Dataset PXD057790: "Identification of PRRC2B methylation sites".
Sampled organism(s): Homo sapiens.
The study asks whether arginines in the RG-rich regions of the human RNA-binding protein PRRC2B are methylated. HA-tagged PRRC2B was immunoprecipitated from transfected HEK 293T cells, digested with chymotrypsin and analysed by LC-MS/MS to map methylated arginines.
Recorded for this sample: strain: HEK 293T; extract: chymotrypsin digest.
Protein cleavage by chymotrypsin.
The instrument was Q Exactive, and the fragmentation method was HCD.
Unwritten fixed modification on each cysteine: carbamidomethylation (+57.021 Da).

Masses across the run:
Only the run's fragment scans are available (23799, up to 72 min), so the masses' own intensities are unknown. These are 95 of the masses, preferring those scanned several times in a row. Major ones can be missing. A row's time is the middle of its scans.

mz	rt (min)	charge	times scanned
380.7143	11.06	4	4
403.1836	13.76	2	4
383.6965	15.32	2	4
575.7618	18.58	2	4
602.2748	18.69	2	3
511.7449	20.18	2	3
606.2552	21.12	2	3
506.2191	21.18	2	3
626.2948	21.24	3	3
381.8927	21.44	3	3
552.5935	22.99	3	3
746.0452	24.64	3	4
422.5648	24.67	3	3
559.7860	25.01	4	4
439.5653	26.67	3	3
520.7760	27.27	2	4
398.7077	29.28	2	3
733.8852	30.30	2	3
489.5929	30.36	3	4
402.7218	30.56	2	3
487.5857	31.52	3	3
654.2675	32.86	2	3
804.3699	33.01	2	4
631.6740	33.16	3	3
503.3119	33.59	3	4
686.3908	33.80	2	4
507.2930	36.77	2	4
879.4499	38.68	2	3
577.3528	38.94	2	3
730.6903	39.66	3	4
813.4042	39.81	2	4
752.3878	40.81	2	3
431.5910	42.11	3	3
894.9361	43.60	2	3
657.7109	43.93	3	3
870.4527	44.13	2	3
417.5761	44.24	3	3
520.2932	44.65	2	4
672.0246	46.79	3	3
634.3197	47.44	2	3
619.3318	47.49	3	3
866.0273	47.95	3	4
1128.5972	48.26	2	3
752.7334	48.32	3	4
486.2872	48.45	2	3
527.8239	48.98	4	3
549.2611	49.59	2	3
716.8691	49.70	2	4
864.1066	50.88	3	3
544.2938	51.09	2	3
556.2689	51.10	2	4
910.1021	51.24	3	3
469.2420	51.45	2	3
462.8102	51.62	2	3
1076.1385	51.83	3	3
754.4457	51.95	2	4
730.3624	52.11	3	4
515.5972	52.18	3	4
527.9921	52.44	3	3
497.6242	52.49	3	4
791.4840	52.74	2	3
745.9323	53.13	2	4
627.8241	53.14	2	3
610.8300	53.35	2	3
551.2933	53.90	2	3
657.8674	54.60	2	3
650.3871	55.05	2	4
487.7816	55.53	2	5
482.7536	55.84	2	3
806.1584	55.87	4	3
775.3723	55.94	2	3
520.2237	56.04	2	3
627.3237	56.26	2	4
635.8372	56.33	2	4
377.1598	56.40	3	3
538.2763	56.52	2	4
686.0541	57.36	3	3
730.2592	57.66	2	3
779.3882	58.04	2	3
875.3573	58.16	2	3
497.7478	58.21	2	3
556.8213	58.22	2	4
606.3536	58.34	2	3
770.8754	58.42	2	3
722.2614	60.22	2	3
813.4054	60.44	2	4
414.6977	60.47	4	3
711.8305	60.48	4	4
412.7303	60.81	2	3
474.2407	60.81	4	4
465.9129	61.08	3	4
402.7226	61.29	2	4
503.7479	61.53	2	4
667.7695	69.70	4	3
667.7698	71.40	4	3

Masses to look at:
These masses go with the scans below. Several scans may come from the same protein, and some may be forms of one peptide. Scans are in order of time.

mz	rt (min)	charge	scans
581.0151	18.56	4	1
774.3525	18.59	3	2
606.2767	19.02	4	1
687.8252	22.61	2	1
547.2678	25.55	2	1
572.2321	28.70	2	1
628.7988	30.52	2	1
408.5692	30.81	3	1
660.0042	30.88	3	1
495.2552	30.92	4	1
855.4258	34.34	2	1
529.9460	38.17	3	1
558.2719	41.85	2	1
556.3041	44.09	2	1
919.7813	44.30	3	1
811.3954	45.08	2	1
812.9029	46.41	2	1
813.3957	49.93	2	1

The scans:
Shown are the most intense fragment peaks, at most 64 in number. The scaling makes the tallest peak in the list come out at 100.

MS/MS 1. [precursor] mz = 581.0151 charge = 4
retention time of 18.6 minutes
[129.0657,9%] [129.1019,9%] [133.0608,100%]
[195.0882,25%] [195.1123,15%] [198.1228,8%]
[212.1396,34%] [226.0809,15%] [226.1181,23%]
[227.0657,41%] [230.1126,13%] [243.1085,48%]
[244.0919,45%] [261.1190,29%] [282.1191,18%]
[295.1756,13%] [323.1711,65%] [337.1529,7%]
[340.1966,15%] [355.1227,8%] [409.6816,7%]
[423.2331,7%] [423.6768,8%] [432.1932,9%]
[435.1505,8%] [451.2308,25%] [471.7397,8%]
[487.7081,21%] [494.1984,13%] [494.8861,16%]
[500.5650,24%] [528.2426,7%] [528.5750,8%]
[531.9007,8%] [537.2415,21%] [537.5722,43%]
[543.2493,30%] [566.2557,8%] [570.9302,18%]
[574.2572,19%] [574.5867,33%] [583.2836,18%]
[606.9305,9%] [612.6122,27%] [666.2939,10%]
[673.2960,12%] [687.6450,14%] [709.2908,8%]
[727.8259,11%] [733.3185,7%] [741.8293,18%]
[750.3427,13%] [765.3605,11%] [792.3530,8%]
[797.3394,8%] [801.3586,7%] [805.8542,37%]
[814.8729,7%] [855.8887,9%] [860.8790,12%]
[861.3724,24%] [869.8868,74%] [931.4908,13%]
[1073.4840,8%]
Matched peaks:
133.06,y1
195.09,b2
195.11,int(PP)
198.12,int(QP-28)
226.12,int(QP)
243.11,y2-18
244.09,y2-17
261.12,y2
282.12,b3
323.17,int(QPP)
423.68,b8^2
451.23,int(QQPP)
487.71,b9^2
494.20,b5
494.89,b14^3
528.24,b10-18^2
537.24,b10^2
537.57,b15^3
566.26,y5-17
583.28,y5
612.61,b17^3
673.30,b13^2
687.65,b19^3
709.29,b7
733.32,b14-17^2
741.83,b14^2
797.34,b15-17^2
805.85,b15^2
860.88,b16-18^2
861.37,b16-17^2
869.89,b16^2
1073.48,b10
Proposed peptide: HGSPDQSHQVTGNHQQPPQQN, near certain

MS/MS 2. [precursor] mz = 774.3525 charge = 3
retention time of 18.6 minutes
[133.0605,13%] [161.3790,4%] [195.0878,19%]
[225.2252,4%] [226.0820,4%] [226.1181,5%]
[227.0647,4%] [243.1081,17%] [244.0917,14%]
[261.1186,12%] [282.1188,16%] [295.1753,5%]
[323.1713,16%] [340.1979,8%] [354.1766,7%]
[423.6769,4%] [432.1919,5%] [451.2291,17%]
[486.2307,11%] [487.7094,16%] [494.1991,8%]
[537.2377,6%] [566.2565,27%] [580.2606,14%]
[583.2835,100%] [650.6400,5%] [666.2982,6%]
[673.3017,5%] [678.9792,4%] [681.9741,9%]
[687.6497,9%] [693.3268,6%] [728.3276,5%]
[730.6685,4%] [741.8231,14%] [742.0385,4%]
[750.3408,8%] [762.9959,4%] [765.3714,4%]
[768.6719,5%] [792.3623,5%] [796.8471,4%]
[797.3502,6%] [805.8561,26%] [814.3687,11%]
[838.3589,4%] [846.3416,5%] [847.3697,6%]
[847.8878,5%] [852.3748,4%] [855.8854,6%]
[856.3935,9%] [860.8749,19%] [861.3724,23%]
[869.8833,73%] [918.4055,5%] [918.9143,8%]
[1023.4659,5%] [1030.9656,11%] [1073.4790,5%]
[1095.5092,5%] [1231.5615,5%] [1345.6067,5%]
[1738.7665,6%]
The same neutral mass as scan 1, at another charge and at about the same time. The peaks in common include scan 1's b10^2, b13^2, b14^2, b15^2, b16^2, y1, y2 and y5.
Matched peaks:
133.06,y1
195.09,b2
226.12,int(QP)
243.11,y2-18
244.09,y2-17
261.12,y2
282.12,b3
323.17,int(QPP)
354.18,int(QQP)
423.68,b8^2
451.23,int(QQPP)
486.23,y4
487.71,b9^2
494.20,b5
537.24,b10^2
566.26,y5-17
583.28,y5
673.30,b13^2
741.82,b14^2
768.67,p-17^3
796.85,b15-18^2
797.35,b15-17^2
805.86,b15^2
846.34,b8
860.87,b16-18^2
861.37,b16-17^2
869.88,b16^2
918.41,b17^2
918.91,b17^2 13C
1030.97,b19^2
1073.48,b10
1231.56,b12
1345.61,b13
1738.77,b16
Proposed peptide: HGSPDQSHQVTGNHQQPPQQN, near certain

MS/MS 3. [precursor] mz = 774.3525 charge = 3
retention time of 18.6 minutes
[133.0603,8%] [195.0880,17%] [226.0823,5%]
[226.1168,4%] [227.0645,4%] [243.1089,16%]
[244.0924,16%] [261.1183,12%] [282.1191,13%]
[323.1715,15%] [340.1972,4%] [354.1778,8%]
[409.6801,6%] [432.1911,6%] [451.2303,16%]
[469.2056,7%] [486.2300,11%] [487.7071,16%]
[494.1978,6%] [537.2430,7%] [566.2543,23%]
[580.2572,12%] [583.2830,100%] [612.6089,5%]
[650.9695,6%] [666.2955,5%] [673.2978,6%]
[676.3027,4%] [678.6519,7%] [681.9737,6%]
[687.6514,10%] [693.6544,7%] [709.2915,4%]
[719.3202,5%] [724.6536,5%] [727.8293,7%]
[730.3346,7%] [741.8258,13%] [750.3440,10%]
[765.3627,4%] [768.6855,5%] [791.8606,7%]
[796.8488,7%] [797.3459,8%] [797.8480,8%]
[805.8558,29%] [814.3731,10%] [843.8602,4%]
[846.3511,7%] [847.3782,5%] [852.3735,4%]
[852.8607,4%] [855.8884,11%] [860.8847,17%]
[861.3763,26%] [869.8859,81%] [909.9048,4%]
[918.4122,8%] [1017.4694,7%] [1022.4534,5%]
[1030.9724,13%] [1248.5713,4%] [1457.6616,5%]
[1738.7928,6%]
Same precursor as scan 2 and at about the same time. Recurring here: scan 2's b15^2, b16^2, b17^2, b19^2, y1, y2, y4 and y5.
Matched peaks:
133.06,y1
195.09,b2
226.12,int(QP)
243.11,y2-18
244.09,y2-17
261.12,y2
282.12,b3
323.17,int(QPP)
354.18,int(QQP)
451.23,int(QQPP)
469.21,y4-17
486.23,y4
487.71,b9^2
494.20,b5
537.24,b10^2
566.25,y5-17
583.28,y5
673.30,b13^2
709.29,b7
741.83,b14^2
768.69,p-17^3
796.85,b15-18^2
797.35,b15-17^2
797.85,b15-17^2 13C
805.86,b15^2
846.35,b8
860.88,b16-18^2
861.38,b16-17^2
869.89,b16^2
909.90,b17-17^2
918.41,b17^2
1022.45,b19-17^2
1030.97,b19^2
1248.57,y11
Proposed peptide: HGSPDQSHQVTGNHQQPPQQN, near certain

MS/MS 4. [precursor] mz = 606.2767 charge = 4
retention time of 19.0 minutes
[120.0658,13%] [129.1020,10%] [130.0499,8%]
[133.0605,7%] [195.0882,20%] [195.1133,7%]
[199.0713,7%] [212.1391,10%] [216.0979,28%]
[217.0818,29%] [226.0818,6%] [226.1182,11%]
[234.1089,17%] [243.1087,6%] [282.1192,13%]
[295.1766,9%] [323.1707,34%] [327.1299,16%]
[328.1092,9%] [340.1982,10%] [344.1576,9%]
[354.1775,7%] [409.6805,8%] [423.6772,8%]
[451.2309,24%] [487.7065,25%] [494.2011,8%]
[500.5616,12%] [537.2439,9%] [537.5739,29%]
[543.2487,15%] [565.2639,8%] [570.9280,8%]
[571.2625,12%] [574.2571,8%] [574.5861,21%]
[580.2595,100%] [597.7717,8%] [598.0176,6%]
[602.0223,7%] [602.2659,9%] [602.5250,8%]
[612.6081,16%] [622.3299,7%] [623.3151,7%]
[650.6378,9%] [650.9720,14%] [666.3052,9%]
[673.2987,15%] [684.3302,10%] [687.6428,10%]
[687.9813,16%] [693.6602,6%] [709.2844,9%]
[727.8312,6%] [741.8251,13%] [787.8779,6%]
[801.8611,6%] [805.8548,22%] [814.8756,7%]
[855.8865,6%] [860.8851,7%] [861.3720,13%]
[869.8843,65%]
Compared with scan 2, the neutral mass is about 101.04 Da heavier. Shared peaks include that scan's b5, b8^2, b9^2, b10^2, b13^2, b14^2, b15^2 and b16^2. Shifted by that mass: scan 2's y1 to 234.11 (y2 here), y5 to 684.33 (y6 here).
Matched peaks:
120.07,y1
195.09,b2
195.11,int(PP)
216.10,y2-18
217.08,y2-17
226.12,int(QP)
234.11,y2
243.11,int(QN)
282.12,b3
323.17,int(QPP)
344.16,y3-18
354.18,int(QQP)
423.68,b8^2
451.23,int(QQPP)
487.71,b9^2
494.20,b5
537.24,b10^2
537.57,b15^3
580.26,b16^3
602.02,p-17^4
612.61,b17^3
666.31,y12-18^2
673.30,b13^2
684.33,y6
687.64,b19^3
687.98,b19^3 13C
709.28,b7
741.83,b14^2
805.85,b15^2
860.89,b16-18^2
861.37,b16-17^2
869.88,b16^2
Proposed peptide: HGSPDQSHQVTGNHQQPPQQNT, near certain

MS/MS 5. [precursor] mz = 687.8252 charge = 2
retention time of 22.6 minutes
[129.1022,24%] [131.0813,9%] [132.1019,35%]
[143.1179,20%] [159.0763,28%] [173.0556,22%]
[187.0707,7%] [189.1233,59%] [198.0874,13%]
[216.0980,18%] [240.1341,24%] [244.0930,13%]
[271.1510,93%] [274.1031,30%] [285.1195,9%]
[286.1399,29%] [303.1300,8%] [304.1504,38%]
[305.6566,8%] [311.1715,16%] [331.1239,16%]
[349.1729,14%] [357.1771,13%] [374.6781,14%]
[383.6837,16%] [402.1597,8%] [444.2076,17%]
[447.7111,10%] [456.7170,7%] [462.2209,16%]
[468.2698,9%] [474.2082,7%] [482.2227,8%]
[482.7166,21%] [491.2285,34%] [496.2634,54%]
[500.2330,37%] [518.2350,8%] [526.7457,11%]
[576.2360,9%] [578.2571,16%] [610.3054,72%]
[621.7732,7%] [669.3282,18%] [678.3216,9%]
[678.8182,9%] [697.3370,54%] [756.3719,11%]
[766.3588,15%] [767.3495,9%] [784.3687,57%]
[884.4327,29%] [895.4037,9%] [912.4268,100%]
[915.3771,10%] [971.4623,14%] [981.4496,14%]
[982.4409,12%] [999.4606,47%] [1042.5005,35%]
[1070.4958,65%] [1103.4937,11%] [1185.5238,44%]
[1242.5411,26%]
Matched peaks:
131.08,int(SA-28)
132.10,y1
159.08,int(SA)
173.06,int(DG)
187.07,int(AD)
189.12,y2
198.09,int(SQ-18)
216.10,int(SQ)
244.09,int(ADG)
271.15,b2
274.10,int(SAD)
285.12,int(SSQ-18)
286.14,y3-18
303.13,int(SSQ)
304.15,y3
331.12,int(SADG)
349.17,b6^2
357.18,y4-18
383.68,b7-18^2
402.16,int(QSAD)
444.21,y5-18
447.71,b8-18^2
456.72,b8^2
462.22,y5
468.27,a4
491.23,b9-18^2
496.26,b4
500.23,b9^2
526.75,b10-18^2
610.31,b5
621.77,b12^2
678.32,p-18^2
678.82,p-18^2 13C
697.34,b6
756.37,a7
766.36,b7-18
767.35,b7-17
784.37,b7
884.43,a8
895.40,b8-17
912.43,b8
971.46,a9
981.45,b9-18
982.44,b9-17
999.46,b9
1042.50,a10
1070.50,b10
1103.49,y11
1185.52,b11
1242.54,b12
Proposed peptide: RNPQNSSQSADGL with an M+1 precursor, near certain

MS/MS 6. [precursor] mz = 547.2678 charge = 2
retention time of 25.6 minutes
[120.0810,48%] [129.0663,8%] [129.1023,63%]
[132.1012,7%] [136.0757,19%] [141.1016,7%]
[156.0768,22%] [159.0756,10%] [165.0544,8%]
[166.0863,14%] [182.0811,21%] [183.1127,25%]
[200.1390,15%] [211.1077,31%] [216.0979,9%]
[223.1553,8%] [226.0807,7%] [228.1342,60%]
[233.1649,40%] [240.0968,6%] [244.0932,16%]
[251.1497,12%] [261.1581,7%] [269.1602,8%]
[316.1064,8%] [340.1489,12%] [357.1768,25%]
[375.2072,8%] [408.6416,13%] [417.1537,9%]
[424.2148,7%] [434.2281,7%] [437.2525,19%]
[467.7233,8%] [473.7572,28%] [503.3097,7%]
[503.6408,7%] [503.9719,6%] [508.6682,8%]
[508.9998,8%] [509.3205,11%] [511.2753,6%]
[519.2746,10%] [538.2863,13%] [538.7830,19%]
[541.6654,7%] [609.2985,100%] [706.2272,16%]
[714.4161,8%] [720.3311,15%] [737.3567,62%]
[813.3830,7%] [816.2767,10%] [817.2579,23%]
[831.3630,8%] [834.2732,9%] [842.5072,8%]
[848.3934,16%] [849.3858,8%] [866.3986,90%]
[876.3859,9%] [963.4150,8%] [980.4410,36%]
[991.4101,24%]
Matched peaks:
136.08,immonium Y
182.08,y1
200.14,a2
211.11,b2-17
216.10,int(NE-28)
226.08,int(NE-18)
228.13,b2
244.09,int(NE)
340.15,b3-17
357.18,b3
437.25,y3
609.30,y5
720.33,y6-17
737.36,y6
813.38,b7
848.39,y7-18
866.40,y7
963.42,y8-17
980.44,y8
Proposed peptide: LNEQGDRVY, near certain

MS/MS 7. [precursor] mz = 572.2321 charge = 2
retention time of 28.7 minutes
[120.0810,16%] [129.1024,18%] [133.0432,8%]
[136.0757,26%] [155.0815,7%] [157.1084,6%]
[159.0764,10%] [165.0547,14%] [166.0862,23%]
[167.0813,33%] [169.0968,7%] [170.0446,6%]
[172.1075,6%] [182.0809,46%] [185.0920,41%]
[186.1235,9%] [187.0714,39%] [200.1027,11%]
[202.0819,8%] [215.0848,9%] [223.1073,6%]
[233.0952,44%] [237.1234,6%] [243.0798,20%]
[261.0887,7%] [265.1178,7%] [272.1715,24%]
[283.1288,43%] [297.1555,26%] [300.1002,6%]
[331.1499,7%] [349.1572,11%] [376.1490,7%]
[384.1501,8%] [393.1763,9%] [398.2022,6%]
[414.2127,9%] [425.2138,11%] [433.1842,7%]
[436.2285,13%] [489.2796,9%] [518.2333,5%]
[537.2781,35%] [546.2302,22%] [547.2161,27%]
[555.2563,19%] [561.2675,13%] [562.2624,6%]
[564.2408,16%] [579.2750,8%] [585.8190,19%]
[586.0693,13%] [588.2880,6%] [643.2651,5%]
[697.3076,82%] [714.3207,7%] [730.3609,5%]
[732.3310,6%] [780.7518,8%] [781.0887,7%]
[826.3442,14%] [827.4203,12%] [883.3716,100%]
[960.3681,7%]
Matched peaks:
120.08,immonium F
133.04,immonium C(cam)
166.09,y1
223.11,y2
233.10,a2
243.08,b2-18
261.09,b2
300.10,b3-18
349.16,y6^2
433.18,y8-18^2
436.23,y4
537.28,y5
697.31,y6
826.34,y7
883.37,y8
960.37,b9-18
Proposed peptide: EMGECTRGGF, near certain

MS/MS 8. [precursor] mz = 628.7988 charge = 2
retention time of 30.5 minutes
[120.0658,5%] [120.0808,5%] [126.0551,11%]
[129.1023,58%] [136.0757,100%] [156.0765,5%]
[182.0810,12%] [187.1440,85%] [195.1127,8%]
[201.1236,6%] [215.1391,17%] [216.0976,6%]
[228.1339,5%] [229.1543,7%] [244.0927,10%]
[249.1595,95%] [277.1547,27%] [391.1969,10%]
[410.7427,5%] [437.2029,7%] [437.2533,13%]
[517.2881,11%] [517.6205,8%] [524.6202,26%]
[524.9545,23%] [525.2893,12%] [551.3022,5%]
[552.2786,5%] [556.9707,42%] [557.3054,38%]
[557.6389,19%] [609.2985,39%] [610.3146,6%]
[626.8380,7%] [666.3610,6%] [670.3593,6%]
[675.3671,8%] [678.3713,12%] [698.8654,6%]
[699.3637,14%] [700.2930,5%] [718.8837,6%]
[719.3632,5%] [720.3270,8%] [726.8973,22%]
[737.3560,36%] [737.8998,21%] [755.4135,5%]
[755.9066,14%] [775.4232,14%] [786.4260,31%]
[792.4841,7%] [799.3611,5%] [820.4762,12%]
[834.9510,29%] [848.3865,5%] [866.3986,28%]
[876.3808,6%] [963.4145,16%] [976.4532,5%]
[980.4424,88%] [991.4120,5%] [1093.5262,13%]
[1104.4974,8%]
Relative to scan 6, the neutral mass is about 163.06 Da heavier. Shared peaks include that scan's y1, y3, y5, y6, y7 and y8. Shifted by that mass: that scan's b2 to 391.20 (b3 here), b7 to 976.45 (b8 here).
Matched peaks:
136.08,immonium Y
182.08,y1
216.10,int(NE-28)
228.13,int(LN)
244.09,int(NE)
249.16,a2
277.15,b2
391.20,b3
437.25,y3
552.28,y4
609.30,y5
720.33,y6-17
737.36,y6
848.39,y7-18
866.40,y7
963.41,y8-17
976.45,b8
980.44,y8
1093.53,y9
Proposed peptide: YLNEQGDRVY, near certain

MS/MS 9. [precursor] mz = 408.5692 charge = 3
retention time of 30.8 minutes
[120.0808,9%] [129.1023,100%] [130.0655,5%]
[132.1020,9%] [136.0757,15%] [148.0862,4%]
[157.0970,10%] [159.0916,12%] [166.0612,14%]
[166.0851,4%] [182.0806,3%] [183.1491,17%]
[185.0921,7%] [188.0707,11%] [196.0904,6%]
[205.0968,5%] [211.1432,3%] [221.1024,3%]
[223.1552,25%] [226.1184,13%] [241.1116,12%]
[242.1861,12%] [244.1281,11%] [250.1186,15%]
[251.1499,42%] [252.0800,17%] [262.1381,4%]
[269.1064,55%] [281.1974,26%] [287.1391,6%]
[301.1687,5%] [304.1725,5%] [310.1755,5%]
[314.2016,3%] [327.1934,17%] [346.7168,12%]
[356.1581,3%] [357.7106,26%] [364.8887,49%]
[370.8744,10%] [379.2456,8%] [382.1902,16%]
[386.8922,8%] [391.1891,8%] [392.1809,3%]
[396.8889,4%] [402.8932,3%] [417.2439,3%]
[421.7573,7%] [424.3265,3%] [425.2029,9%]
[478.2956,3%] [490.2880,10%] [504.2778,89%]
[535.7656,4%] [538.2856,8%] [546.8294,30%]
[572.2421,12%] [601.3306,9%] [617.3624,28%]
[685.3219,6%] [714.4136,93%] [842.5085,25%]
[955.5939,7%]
Matched peaks:
132.10,y1
183.15,int(PI-28)
211.14,int(PI)
223.16,int(HL-28)
241.11,a2
242.19,int(LK)
244.13,y4-17^2
251.15,int(HL)
269.11,b2
304.17,b5^2
357.71,y6^2
364.89,y9^3
379.25,int(HLK)
382.19,b3
402.89,p-17^3
417.24,y3
421.76,y7^2
478.30,y8^2
504.28,y4
538.29,b9-17^2
546.83,y9^2
617.36,y5
714.41,y6
842.51,y7
955.59,y8
Proposed peptide: MHLKPISREL, near certain

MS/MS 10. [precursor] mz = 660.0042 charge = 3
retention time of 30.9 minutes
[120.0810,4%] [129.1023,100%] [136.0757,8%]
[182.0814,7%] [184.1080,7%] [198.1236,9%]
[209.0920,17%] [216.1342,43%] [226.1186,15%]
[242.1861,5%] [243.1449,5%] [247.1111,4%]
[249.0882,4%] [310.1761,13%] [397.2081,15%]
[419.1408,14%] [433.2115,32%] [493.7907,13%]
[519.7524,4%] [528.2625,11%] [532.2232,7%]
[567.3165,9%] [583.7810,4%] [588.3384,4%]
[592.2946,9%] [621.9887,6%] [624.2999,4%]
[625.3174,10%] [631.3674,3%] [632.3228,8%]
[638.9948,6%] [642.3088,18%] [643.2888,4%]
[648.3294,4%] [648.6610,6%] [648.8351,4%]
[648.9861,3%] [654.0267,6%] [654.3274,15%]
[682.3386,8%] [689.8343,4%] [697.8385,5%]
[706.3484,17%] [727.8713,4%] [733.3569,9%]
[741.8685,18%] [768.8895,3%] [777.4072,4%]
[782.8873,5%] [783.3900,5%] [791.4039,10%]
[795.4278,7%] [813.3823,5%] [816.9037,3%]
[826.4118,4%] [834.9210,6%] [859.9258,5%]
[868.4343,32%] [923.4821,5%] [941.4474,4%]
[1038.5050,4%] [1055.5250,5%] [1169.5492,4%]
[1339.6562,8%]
Matched peaks:
136.08,immonium Y
182.08,y1
198.12,int(SK-18)
216.13,int(SK)
226.12,b2-17
243.14,b2
310.18,y2
397.21,y3
519.75,y9^2
528.26,b9^2
567.32,y5
583.78,y10^2
592.29,b10^2
621.99,y16^3
648.84,b11^2
654.33,p-17^3
682.34,y6
697.84,b12-17^2
706.35,b12^2
733.36,b13-17^2
741.87,b13^2
777.41,y7-18
782.89,b14-17^2
783.39,b14-17^2 13C
791.40,b14^2
795.43,y7
826.41,b15-17^2
834.92,b15^2
859.93,y15-17^2
868.43,y15^2
923.48,y8
1038.51,y9
1055.53,b9
Proposed peptide: NKGERLNQDQLDAVSKY, near certain

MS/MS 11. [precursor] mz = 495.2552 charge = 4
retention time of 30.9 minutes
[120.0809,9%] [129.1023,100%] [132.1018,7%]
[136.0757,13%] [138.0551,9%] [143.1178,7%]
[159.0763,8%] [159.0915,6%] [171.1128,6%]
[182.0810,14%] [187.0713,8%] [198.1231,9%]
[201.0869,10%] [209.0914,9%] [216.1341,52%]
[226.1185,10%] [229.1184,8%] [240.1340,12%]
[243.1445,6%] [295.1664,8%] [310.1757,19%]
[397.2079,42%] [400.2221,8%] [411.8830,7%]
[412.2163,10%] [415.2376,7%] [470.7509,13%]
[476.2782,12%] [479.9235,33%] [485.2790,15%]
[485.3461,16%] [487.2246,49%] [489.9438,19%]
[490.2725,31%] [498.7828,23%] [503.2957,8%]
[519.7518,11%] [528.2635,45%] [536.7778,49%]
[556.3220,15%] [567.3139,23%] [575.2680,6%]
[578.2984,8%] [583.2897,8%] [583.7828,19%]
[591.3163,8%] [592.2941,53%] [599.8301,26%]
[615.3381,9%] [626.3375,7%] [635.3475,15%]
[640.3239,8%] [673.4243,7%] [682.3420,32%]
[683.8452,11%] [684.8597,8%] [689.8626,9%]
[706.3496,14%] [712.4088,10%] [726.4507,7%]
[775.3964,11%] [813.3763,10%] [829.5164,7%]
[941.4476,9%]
Same neutral mass as scan 10, in a different charge state and at about the same time. Shared peaks include that scan's b10^2, b12^2, y1, y2, y3, y5, y6 and y10^2.
Matched peaks:
136.08,immonium Y
182.08,y1
226.12,b2-17
243.14,b2
310.18,y2
397.21,y3
470.75,b8^2
528.26,b9^2
567.31,y5
575.27,y10-17^2
583.29,b10-18^2
583.78,y10^2
592.29,b10^2
640.32,b11-17^2
682.34,y6
706.35,b12^2
775.40,y13^2
Proposed peptide: NKGERLNQDQLDAVSKY, near certain

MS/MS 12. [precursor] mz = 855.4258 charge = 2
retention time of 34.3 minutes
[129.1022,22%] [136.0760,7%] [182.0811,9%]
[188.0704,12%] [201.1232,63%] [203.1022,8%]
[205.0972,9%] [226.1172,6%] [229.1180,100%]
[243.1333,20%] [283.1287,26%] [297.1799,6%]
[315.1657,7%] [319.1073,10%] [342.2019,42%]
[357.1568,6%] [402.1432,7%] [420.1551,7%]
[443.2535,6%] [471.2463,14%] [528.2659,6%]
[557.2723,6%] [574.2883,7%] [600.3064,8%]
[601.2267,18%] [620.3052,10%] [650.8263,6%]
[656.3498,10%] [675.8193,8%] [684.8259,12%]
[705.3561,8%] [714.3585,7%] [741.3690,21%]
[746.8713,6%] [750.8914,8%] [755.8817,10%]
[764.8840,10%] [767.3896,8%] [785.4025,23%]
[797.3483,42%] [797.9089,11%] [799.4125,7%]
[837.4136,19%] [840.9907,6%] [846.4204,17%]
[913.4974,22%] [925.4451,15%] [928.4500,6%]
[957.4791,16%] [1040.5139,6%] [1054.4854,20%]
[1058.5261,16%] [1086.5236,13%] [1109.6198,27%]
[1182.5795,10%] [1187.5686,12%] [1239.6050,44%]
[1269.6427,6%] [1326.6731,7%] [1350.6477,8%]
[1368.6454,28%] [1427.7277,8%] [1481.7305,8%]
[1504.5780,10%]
Matched peaks:
136.08,immonium Y
182.08,y1
201.12,a2
203.10,int(TT)
229.12,b2
243.13,int(LE)
283.13,y2
315.17,int(EGK)
319.11,int(CGT)
342.20,b3
357.16,int(PVC)
420.16,int(CGTT)
471.25,b4
528.27,b5
601.23,y5
620.31,y11^2
675.82,y12-18^2
684.83,y12^2
705.36,b13-18^2
714.36,b13^2
741.37,y13^2
755.88,b14-18^2
764.88,b14^2
767.39,b7-18
785.40,b7
797.35,y7
797.91,y14^2
846.42,p-18^2
913.50,b8
925.45,y8
1054.49,y9
1109.62,b10
1182.58,y10
1239.61,y11
1269.64,b11
1326.67,b12
1368.65,y12
1427.73,b13
1481.73,y13
Proposed peptide: DLLEGKEKPVCGTTY, near certain

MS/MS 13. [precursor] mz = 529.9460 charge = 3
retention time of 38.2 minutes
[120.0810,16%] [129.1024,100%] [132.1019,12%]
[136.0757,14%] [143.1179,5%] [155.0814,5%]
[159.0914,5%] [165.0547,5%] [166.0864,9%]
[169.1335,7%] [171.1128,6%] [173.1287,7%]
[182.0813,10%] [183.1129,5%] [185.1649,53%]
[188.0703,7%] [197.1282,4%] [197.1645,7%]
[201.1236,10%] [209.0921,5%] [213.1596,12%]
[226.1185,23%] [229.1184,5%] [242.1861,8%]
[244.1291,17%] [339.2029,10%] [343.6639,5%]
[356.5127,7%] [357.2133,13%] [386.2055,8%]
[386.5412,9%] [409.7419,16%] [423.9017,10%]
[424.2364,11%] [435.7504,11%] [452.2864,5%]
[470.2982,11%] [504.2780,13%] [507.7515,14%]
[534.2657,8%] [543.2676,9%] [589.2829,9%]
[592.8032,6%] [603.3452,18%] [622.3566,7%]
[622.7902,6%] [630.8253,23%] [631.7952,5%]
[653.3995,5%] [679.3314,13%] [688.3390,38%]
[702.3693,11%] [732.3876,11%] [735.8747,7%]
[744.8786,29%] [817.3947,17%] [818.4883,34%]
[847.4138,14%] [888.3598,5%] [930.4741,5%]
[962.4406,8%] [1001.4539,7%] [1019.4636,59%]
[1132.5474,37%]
Matched peaks:
132.10,y1
143.12,int(LG-28)
171.11,int(LG)
185.16,a2
213.16,b2
229.12,y2-18
242.19,int(KL)
244.13,y4-17^2
357.21,int(LDK)
470.30,int(LDKL)
504.28,y4
534.27,b10-17^2
603.35,y5
630.83,y11^2
679.33,y12-18^2
688.34,y12^2
732.39,y6
735.87,y13-18^2
744.88,y13^2
847.41,y7
962.44,y8
1001.45,y9-18
1019.46,y9
1132.55,y10
Proposed peptide: VLDKLGDDEVRTDL, near certain

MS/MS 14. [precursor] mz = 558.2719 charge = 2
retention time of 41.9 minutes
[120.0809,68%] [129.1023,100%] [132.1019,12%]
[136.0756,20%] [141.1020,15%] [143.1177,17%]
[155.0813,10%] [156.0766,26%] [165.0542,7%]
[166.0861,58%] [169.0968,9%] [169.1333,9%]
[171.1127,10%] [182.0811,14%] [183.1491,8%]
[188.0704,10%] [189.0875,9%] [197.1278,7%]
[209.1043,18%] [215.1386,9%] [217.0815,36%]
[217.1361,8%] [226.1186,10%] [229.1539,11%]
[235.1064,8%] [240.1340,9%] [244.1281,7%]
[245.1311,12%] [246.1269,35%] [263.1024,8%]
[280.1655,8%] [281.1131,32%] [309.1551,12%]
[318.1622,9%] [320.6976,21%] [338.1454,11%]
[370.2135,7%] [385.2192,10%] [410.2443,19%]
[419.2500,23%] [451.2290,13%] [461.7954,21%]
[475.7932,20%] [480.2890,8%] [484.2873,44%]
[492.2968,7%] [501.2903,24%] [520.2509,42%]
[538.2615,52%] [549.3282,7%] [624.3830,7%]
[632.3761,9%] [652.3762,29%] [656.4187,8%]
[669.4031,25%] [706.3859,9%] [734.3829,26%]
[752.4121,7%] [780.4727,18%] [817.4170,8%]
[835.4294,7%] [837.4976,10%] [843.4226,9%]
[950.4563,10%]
Matched peaks:
120.08,immonium F
166.09,y1
209.10,b2
263.10,y2-18
281.11,y2
309.16,b6-18^2
318.16,b6^2
338.15,b3
451.23,b4
520.25,b5-18
538.26,b5
706.39,a7
734.38,b7
817.42,b8-18
835.43,b8
950.46,b9
Proposed peptide: HAELSPVTDF, near certain

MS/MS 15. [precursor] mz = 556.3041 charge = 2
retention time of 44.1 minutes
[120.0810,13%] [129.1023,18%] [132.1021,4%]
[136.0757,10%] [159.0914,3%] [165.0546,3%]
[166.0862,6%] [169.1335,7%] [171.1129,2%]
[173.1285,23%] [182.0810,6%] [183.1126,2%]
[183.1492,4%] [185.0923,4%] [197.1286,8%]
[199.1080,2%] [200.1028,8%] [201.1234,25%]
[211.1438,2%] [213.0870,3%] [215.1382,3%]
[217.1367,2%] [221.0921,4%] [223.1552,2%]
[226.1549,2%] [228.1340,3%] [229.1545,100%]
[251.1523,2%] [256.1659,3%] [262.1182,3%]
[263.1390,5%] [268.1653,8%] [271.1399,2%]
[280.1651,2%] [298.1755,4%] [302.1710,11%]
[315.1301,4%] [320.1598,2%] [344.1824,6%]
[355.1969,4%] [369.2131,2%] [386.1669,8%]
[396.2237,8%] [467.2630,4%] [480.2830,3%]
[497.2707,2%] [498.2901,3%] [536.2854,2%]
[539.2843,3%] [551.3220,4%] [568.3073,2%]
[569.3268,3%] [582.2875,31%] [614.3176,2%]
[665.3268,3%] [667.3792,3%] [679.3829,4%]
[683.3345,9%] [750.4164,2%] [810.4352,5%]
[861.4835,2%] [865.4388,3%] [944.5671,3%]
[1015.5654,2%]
Matched peaks:
132.10,y1
169.13,int(PV-28)
171.11,int(VA)
173.13,a2
183.11,b2-18
185.09,int(DP-28)
197.13,int(PV)
199.11,int(TP)
200.10,int(AQ)
201.12,b2
211.14,y2-18
213.09,int(DP)
215.14,int(LT)
229.15,y2
268.17,int(PVA)
271.14,int(AQA)
280.17,int(TPV-18)
298.18,int(TPV)
302.17,b3
315.13,int(QAD)
344.18,y3
369.21,int(TPVA)
386.17,int(AQAD)
396.22,int(PVAQ)
467.26,int(PVAQA)
480.28,b5-18
498.29,b5
551.32,b6-18
569.33,b6
582.29,int(PVAQAD)
614.32,y6
679.38,b7-18
750.42,b8-18
810.44,y8
865.44,b9-18
Proposed peptide: SLTPVAQADPL, near certain

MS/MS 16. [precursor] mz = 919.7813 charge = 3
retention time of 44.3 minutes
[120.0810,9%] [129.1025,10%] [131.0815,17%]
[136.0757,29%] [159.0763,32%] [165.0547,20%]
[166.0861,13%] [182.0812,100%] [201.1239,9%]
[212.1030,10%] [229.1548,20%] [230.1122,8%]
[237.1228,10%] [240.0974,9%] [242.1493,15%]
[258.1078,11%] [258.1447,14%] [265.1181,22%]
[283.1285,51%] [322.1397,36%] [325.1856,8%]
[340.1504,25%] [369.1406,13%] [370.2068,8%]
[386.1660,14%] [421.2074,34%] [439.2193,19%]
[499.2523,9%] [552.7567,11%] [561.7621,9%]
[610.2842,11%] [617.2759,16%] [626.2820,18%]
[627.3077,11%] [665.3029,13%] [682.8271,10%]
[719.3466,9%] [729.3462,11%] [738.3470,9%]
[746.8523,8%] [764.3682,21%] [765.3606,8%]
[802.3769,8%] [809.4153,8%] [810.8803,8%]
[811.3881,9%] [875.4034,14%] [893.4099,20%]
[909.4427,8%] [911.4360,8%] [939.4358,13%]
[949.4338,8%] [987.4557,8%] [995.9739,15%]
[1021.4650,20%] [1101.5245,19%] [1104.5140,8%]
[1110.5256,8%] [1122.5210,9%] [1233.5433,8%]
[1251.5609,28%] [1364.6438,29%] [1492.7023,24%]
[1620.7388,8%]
Matched peaks:
131.08,int(GT-28)
136.08,immonium Y
159.08,int(GT)
182.08,y1
201.12,int(TV)
212.10,int(QT-18)
230.11,int(QT)
240.10,int(EQ-18)
242.15,int(LQ)
258.11,int(EQ)
258.14,int(VGT)
265.12,y2-18
283.13,y2
322.14,y3-18
340.15,y3
370.21,int(LQQ)
386.17,int(QQE)
421.21,y4-18
439.22,y4
499.25,int(ELQQ)
552.76,b10-18^2
561.76,b10^2
617.28,b11-18^2
626.28,b11^2
665.30,b6
682.83,b12^2
719.35,int(PHQVEQ)
738.35,b13-17^2
746.85,b13^2
764.37,b7
802.38,b14-17^2
810.88,b14^2
811.39,b14^2 13C
875.40,b15^2
893.41,b8
939.44,b16^2
987.46,b17-17^2
995.97,b17^2
1021.47,b9
1101.52,b19-18^2
1104.51,b10-18
1110.53,b19^2
1122.52,b10
1233.54,b11-18
1251.56,b11
1364.64,b12
1492.70,b13
Proposed peptide: SSQPHQVEQTELQQEQLQTVVGTY, near certain

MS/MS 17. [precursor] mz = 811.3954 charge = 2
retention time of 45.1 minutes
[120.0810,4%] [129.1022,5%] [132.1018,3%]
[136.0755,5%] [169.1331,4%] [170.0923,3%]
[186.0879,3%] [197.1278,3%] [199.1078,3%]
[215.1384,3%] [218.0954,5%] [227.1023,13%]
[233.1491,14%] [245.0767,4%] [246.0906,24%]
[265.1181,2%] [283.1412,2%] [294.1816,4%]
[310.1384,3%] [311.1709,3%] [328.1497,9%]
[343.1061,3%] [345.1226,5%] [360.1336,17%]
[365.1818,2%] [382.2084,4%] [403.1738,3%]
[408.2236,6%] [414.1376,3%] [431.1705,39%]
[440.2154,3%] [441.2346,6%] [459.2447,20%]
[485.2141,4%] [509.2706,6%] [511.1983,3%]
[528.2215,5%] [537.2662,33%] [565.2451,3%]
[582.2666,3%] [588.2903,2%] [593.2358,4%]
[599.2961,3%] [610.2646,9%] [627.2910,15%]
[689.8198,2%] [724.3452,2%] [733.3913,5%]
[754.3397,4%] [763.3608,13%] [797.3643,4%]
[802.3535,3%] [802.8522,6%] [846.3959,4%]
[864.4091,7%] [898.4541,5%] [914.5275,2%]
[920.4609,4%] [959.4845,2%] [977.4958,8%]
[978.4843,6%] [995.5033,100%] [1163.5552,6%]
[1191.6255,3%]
Matched peaks:
132.10,y1
169.13,int(PV-28)
186.09,int(NA)
197.13,int(PV)
199.11,int(EP-28)
215.14,y2-18
218.10,a2
227.10,int(EP)
233.15,y2
246.09,b2
283.14,int(NAP)
294.18,int(PVP)
310.14,int(PET-18)
311.17,int(PVN)
328.15,int(PET)
343.11,b3-17
360.13,b3
382.21,int(NAPV)
403.17,a4
408.22,int(PPVN)
431.17,b4
440.22,int(PVNE)
441.23,y4-18
459.24,y4
511.20,b5-17
528.22,b5
537.27,int(PPVNE)
588.29,y5
599.30,a6
610.26,b6-17
627.29,b6
724.35,b7
898.45,y8
920.46,b9
977.50,y9-18
978.48,y9-17
995.50,y9
1163.56,b11
1191.63,y11
Proposed peptide: NMNAPVPPVNEPETL, near certain

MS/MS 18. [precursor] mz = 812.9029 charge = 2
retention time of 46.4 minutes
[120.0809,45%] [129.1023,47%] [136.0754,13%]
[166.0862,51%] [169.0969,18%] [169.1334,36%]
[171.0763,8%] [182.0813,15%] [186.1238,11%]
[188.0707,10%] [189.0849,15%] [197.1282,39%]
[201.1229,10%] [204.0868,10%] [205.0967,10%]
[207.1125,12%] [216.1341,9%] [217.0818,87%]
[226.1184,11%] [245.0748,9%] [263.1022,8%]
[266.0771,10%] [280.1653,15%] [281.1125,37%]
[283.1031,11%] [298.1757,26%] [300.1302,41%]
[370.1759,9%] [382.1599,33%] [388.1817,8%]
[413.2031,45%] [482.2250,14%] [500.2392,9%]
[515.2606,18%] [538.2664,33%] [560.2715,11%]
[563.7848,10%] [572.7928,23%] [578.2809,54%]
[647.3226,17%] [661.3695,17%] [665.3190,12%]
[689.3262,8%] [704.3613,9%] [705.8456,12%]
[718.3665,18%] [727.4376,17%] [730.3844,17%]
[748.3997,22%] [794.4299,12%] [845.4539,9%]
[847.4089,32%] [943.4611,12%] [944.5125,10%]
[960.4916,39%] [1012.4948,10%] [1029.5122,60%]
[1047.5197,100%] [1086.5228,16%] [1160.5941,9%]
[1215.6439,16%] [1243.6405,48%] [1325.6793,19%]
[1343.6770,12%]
Relative to scan 14, the neutral mass is about 509.26 Da heavier. Recurring here: scan 14's y1 and y2. Shifted by that mass, divided by the ion's charge: scan 14's b2 to 718.37 (b7 here), b3 to 847.41 (b8 here), b4 to 960.49 (b9 here), b5 to 1047.52 (b10 here), b6^2 to 572.79 (b11^2 here).
Matched peaks:
120.08,immonium F
166.09,y1
169.13,int(PV-28)
189.08,int(TD-28)
197.13,int(PV)
201.12,int(LS)
217.08,int(TD)
226.12,int(QP)
263.10,y2-18
280.17,int(LSP-18)
281.11,y2
283.10,b3-17
298.18,int(LSP)
300.13,b3
382.16,y3
413.20,int(PVTD)
515.26,b10-18^2
560.27,y5-18
563.78,b11-18^2
572.79,b11^2
578.28,y5
647.32,b6
661.37,int(PIHAEL)
665.32,y6
718.37,b7
847.41,b8
943.46,b9-17
960.49,b9
1029.51,b10-18
1047.52,b10
1215.64,a12
1243.64,b12
1325.68,y12
Proposed peptide: NGQPIHAELSPVTDF, near certain

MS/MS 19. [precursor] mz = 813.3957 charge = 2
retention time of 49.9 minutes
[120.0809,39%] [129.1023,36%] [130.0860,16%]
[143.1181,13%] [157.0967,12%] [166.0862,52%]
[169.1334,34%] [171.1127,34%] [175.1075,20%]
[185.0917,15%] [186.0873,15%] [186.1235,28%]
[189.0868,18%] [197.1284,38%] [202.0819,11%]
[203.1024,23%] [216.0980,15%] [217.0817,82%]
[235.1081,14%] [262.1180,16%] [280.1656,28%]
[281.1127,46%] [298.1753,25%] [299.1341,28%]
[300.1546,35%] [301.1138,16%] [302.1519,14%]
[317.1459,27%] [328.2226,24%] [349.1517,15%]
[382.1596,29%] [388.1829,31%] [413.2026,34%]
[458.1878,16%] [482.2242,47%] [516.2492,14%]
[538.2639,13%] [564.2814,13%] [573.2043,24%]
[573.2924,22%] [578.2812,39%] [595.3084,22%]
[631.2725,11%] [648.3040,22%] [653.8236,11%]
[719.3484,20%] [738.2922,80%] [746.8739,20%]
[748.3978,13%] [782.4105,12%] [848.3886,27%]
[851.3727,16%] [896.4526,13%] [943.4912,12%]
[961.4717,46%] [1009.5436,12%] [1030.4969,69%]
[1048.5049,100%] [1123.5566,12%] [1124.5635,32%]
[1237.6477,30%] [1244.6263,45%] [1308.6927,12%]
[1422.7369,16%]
Compared with scan 18, the neutral mass is about 0.99 Da heavier. Recurring here: scan 18's y1, y2, y3 and y5. Shifted by that mass: that scan's b3 to 301.11, b6 to 648.30, b7 to 719.35, b8 to 848.39, b9 to 961.47.
Matched peaks:
120.08,immonium F
166.09,y1
280.17,int(LSP-18)
281.11,y2
298.18,int(LSP)
301.11,b3
382.16,y3
413.20,int(PVTD)
564.28,b11-18^2
578.28,y5
648.30,b6
719.35,b7
746.87,y14-18^2
848.39,b8
961.47,b9
1030.50,b10-18
1048.50,b10
1244.63,b12
Proposed peptide: N(+0.98)GQPIHAELSPVTDF, near certain

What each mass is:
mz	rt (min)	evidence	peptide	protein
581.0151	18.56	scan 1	HGSPDQSHQVTGNHQQPPQQN	CAPRIN1
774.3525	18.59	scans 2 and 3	HGSPDQSHQVTGNHQQPPQQN	CAPRIN1
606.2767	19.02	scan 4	HGSPDQSHQVTGNHQQPPQQNT	CAPRIN1
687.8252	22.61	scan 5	RNPQNSSQSADGL with an M+1 precursor	U2AF1
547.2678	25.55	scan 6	LNEQGDRVY	NOP10
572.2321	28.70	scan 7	EMGECTRGGF	U2AF1 (or a close relative)
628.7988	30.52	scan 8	YLNEQGDRVY	NOP10
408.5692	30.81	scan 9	MHLKPISREL	U2AF1
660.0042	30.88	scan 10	NKGERLNQDQLDAVSKY	CAPRIN1
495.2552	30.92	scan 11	NKGERLNQDQLDAVSKY	CAPRIN1
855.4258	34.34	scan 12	DLLEGKEKPVCGTTY	CAPRIN1
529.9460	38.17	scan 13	VLDKLGDDEVRTDL	CAPRIN1
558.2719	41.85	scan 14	HAELSPVTDF	U2AF1
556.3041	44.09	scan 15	SLTPVAQADPL	CAPRIN1
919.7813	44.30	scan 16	SSQPHQVEQTELQQEQLQTVVGTY	CAPRIN1
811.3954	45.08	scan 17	NMNAPVPPVNEPETL	CAPRIN1
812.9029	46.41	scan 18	NGQPIHAELSPVTDF	U2AF1
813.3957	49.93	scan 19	N(+0.98)GQPIHAELSPVTDF	U2AF1

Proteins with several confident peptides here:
- Scans 1, 2, 3, 4, 10, 11, 12, 13, 15, 16 and 17: 8 peptides of Caprin-1 (CAPRIN1, Q14444). These scans cover residues 83-99, 155-168, 216-230, 343-353, 521-535 and 550-595 of its 709 residues.
- Scans 5, 7, 9, 14, 18 and 19: 5 peptides of Splicing factor U2AF 35 kDa subunit (U2AF1, Q01081). These scans cover residues 53-65, 136-150, 159-168 and 172-181 of its 240 residues. 1 of the peptides could also come from a close relative.
- Scans 6 and 8: 2 peptides of H/ACA ribonucleoprotein complex subunit 3 (NOP10, Q9NPE3). These scans cover residues 6-15 of its 64 residues.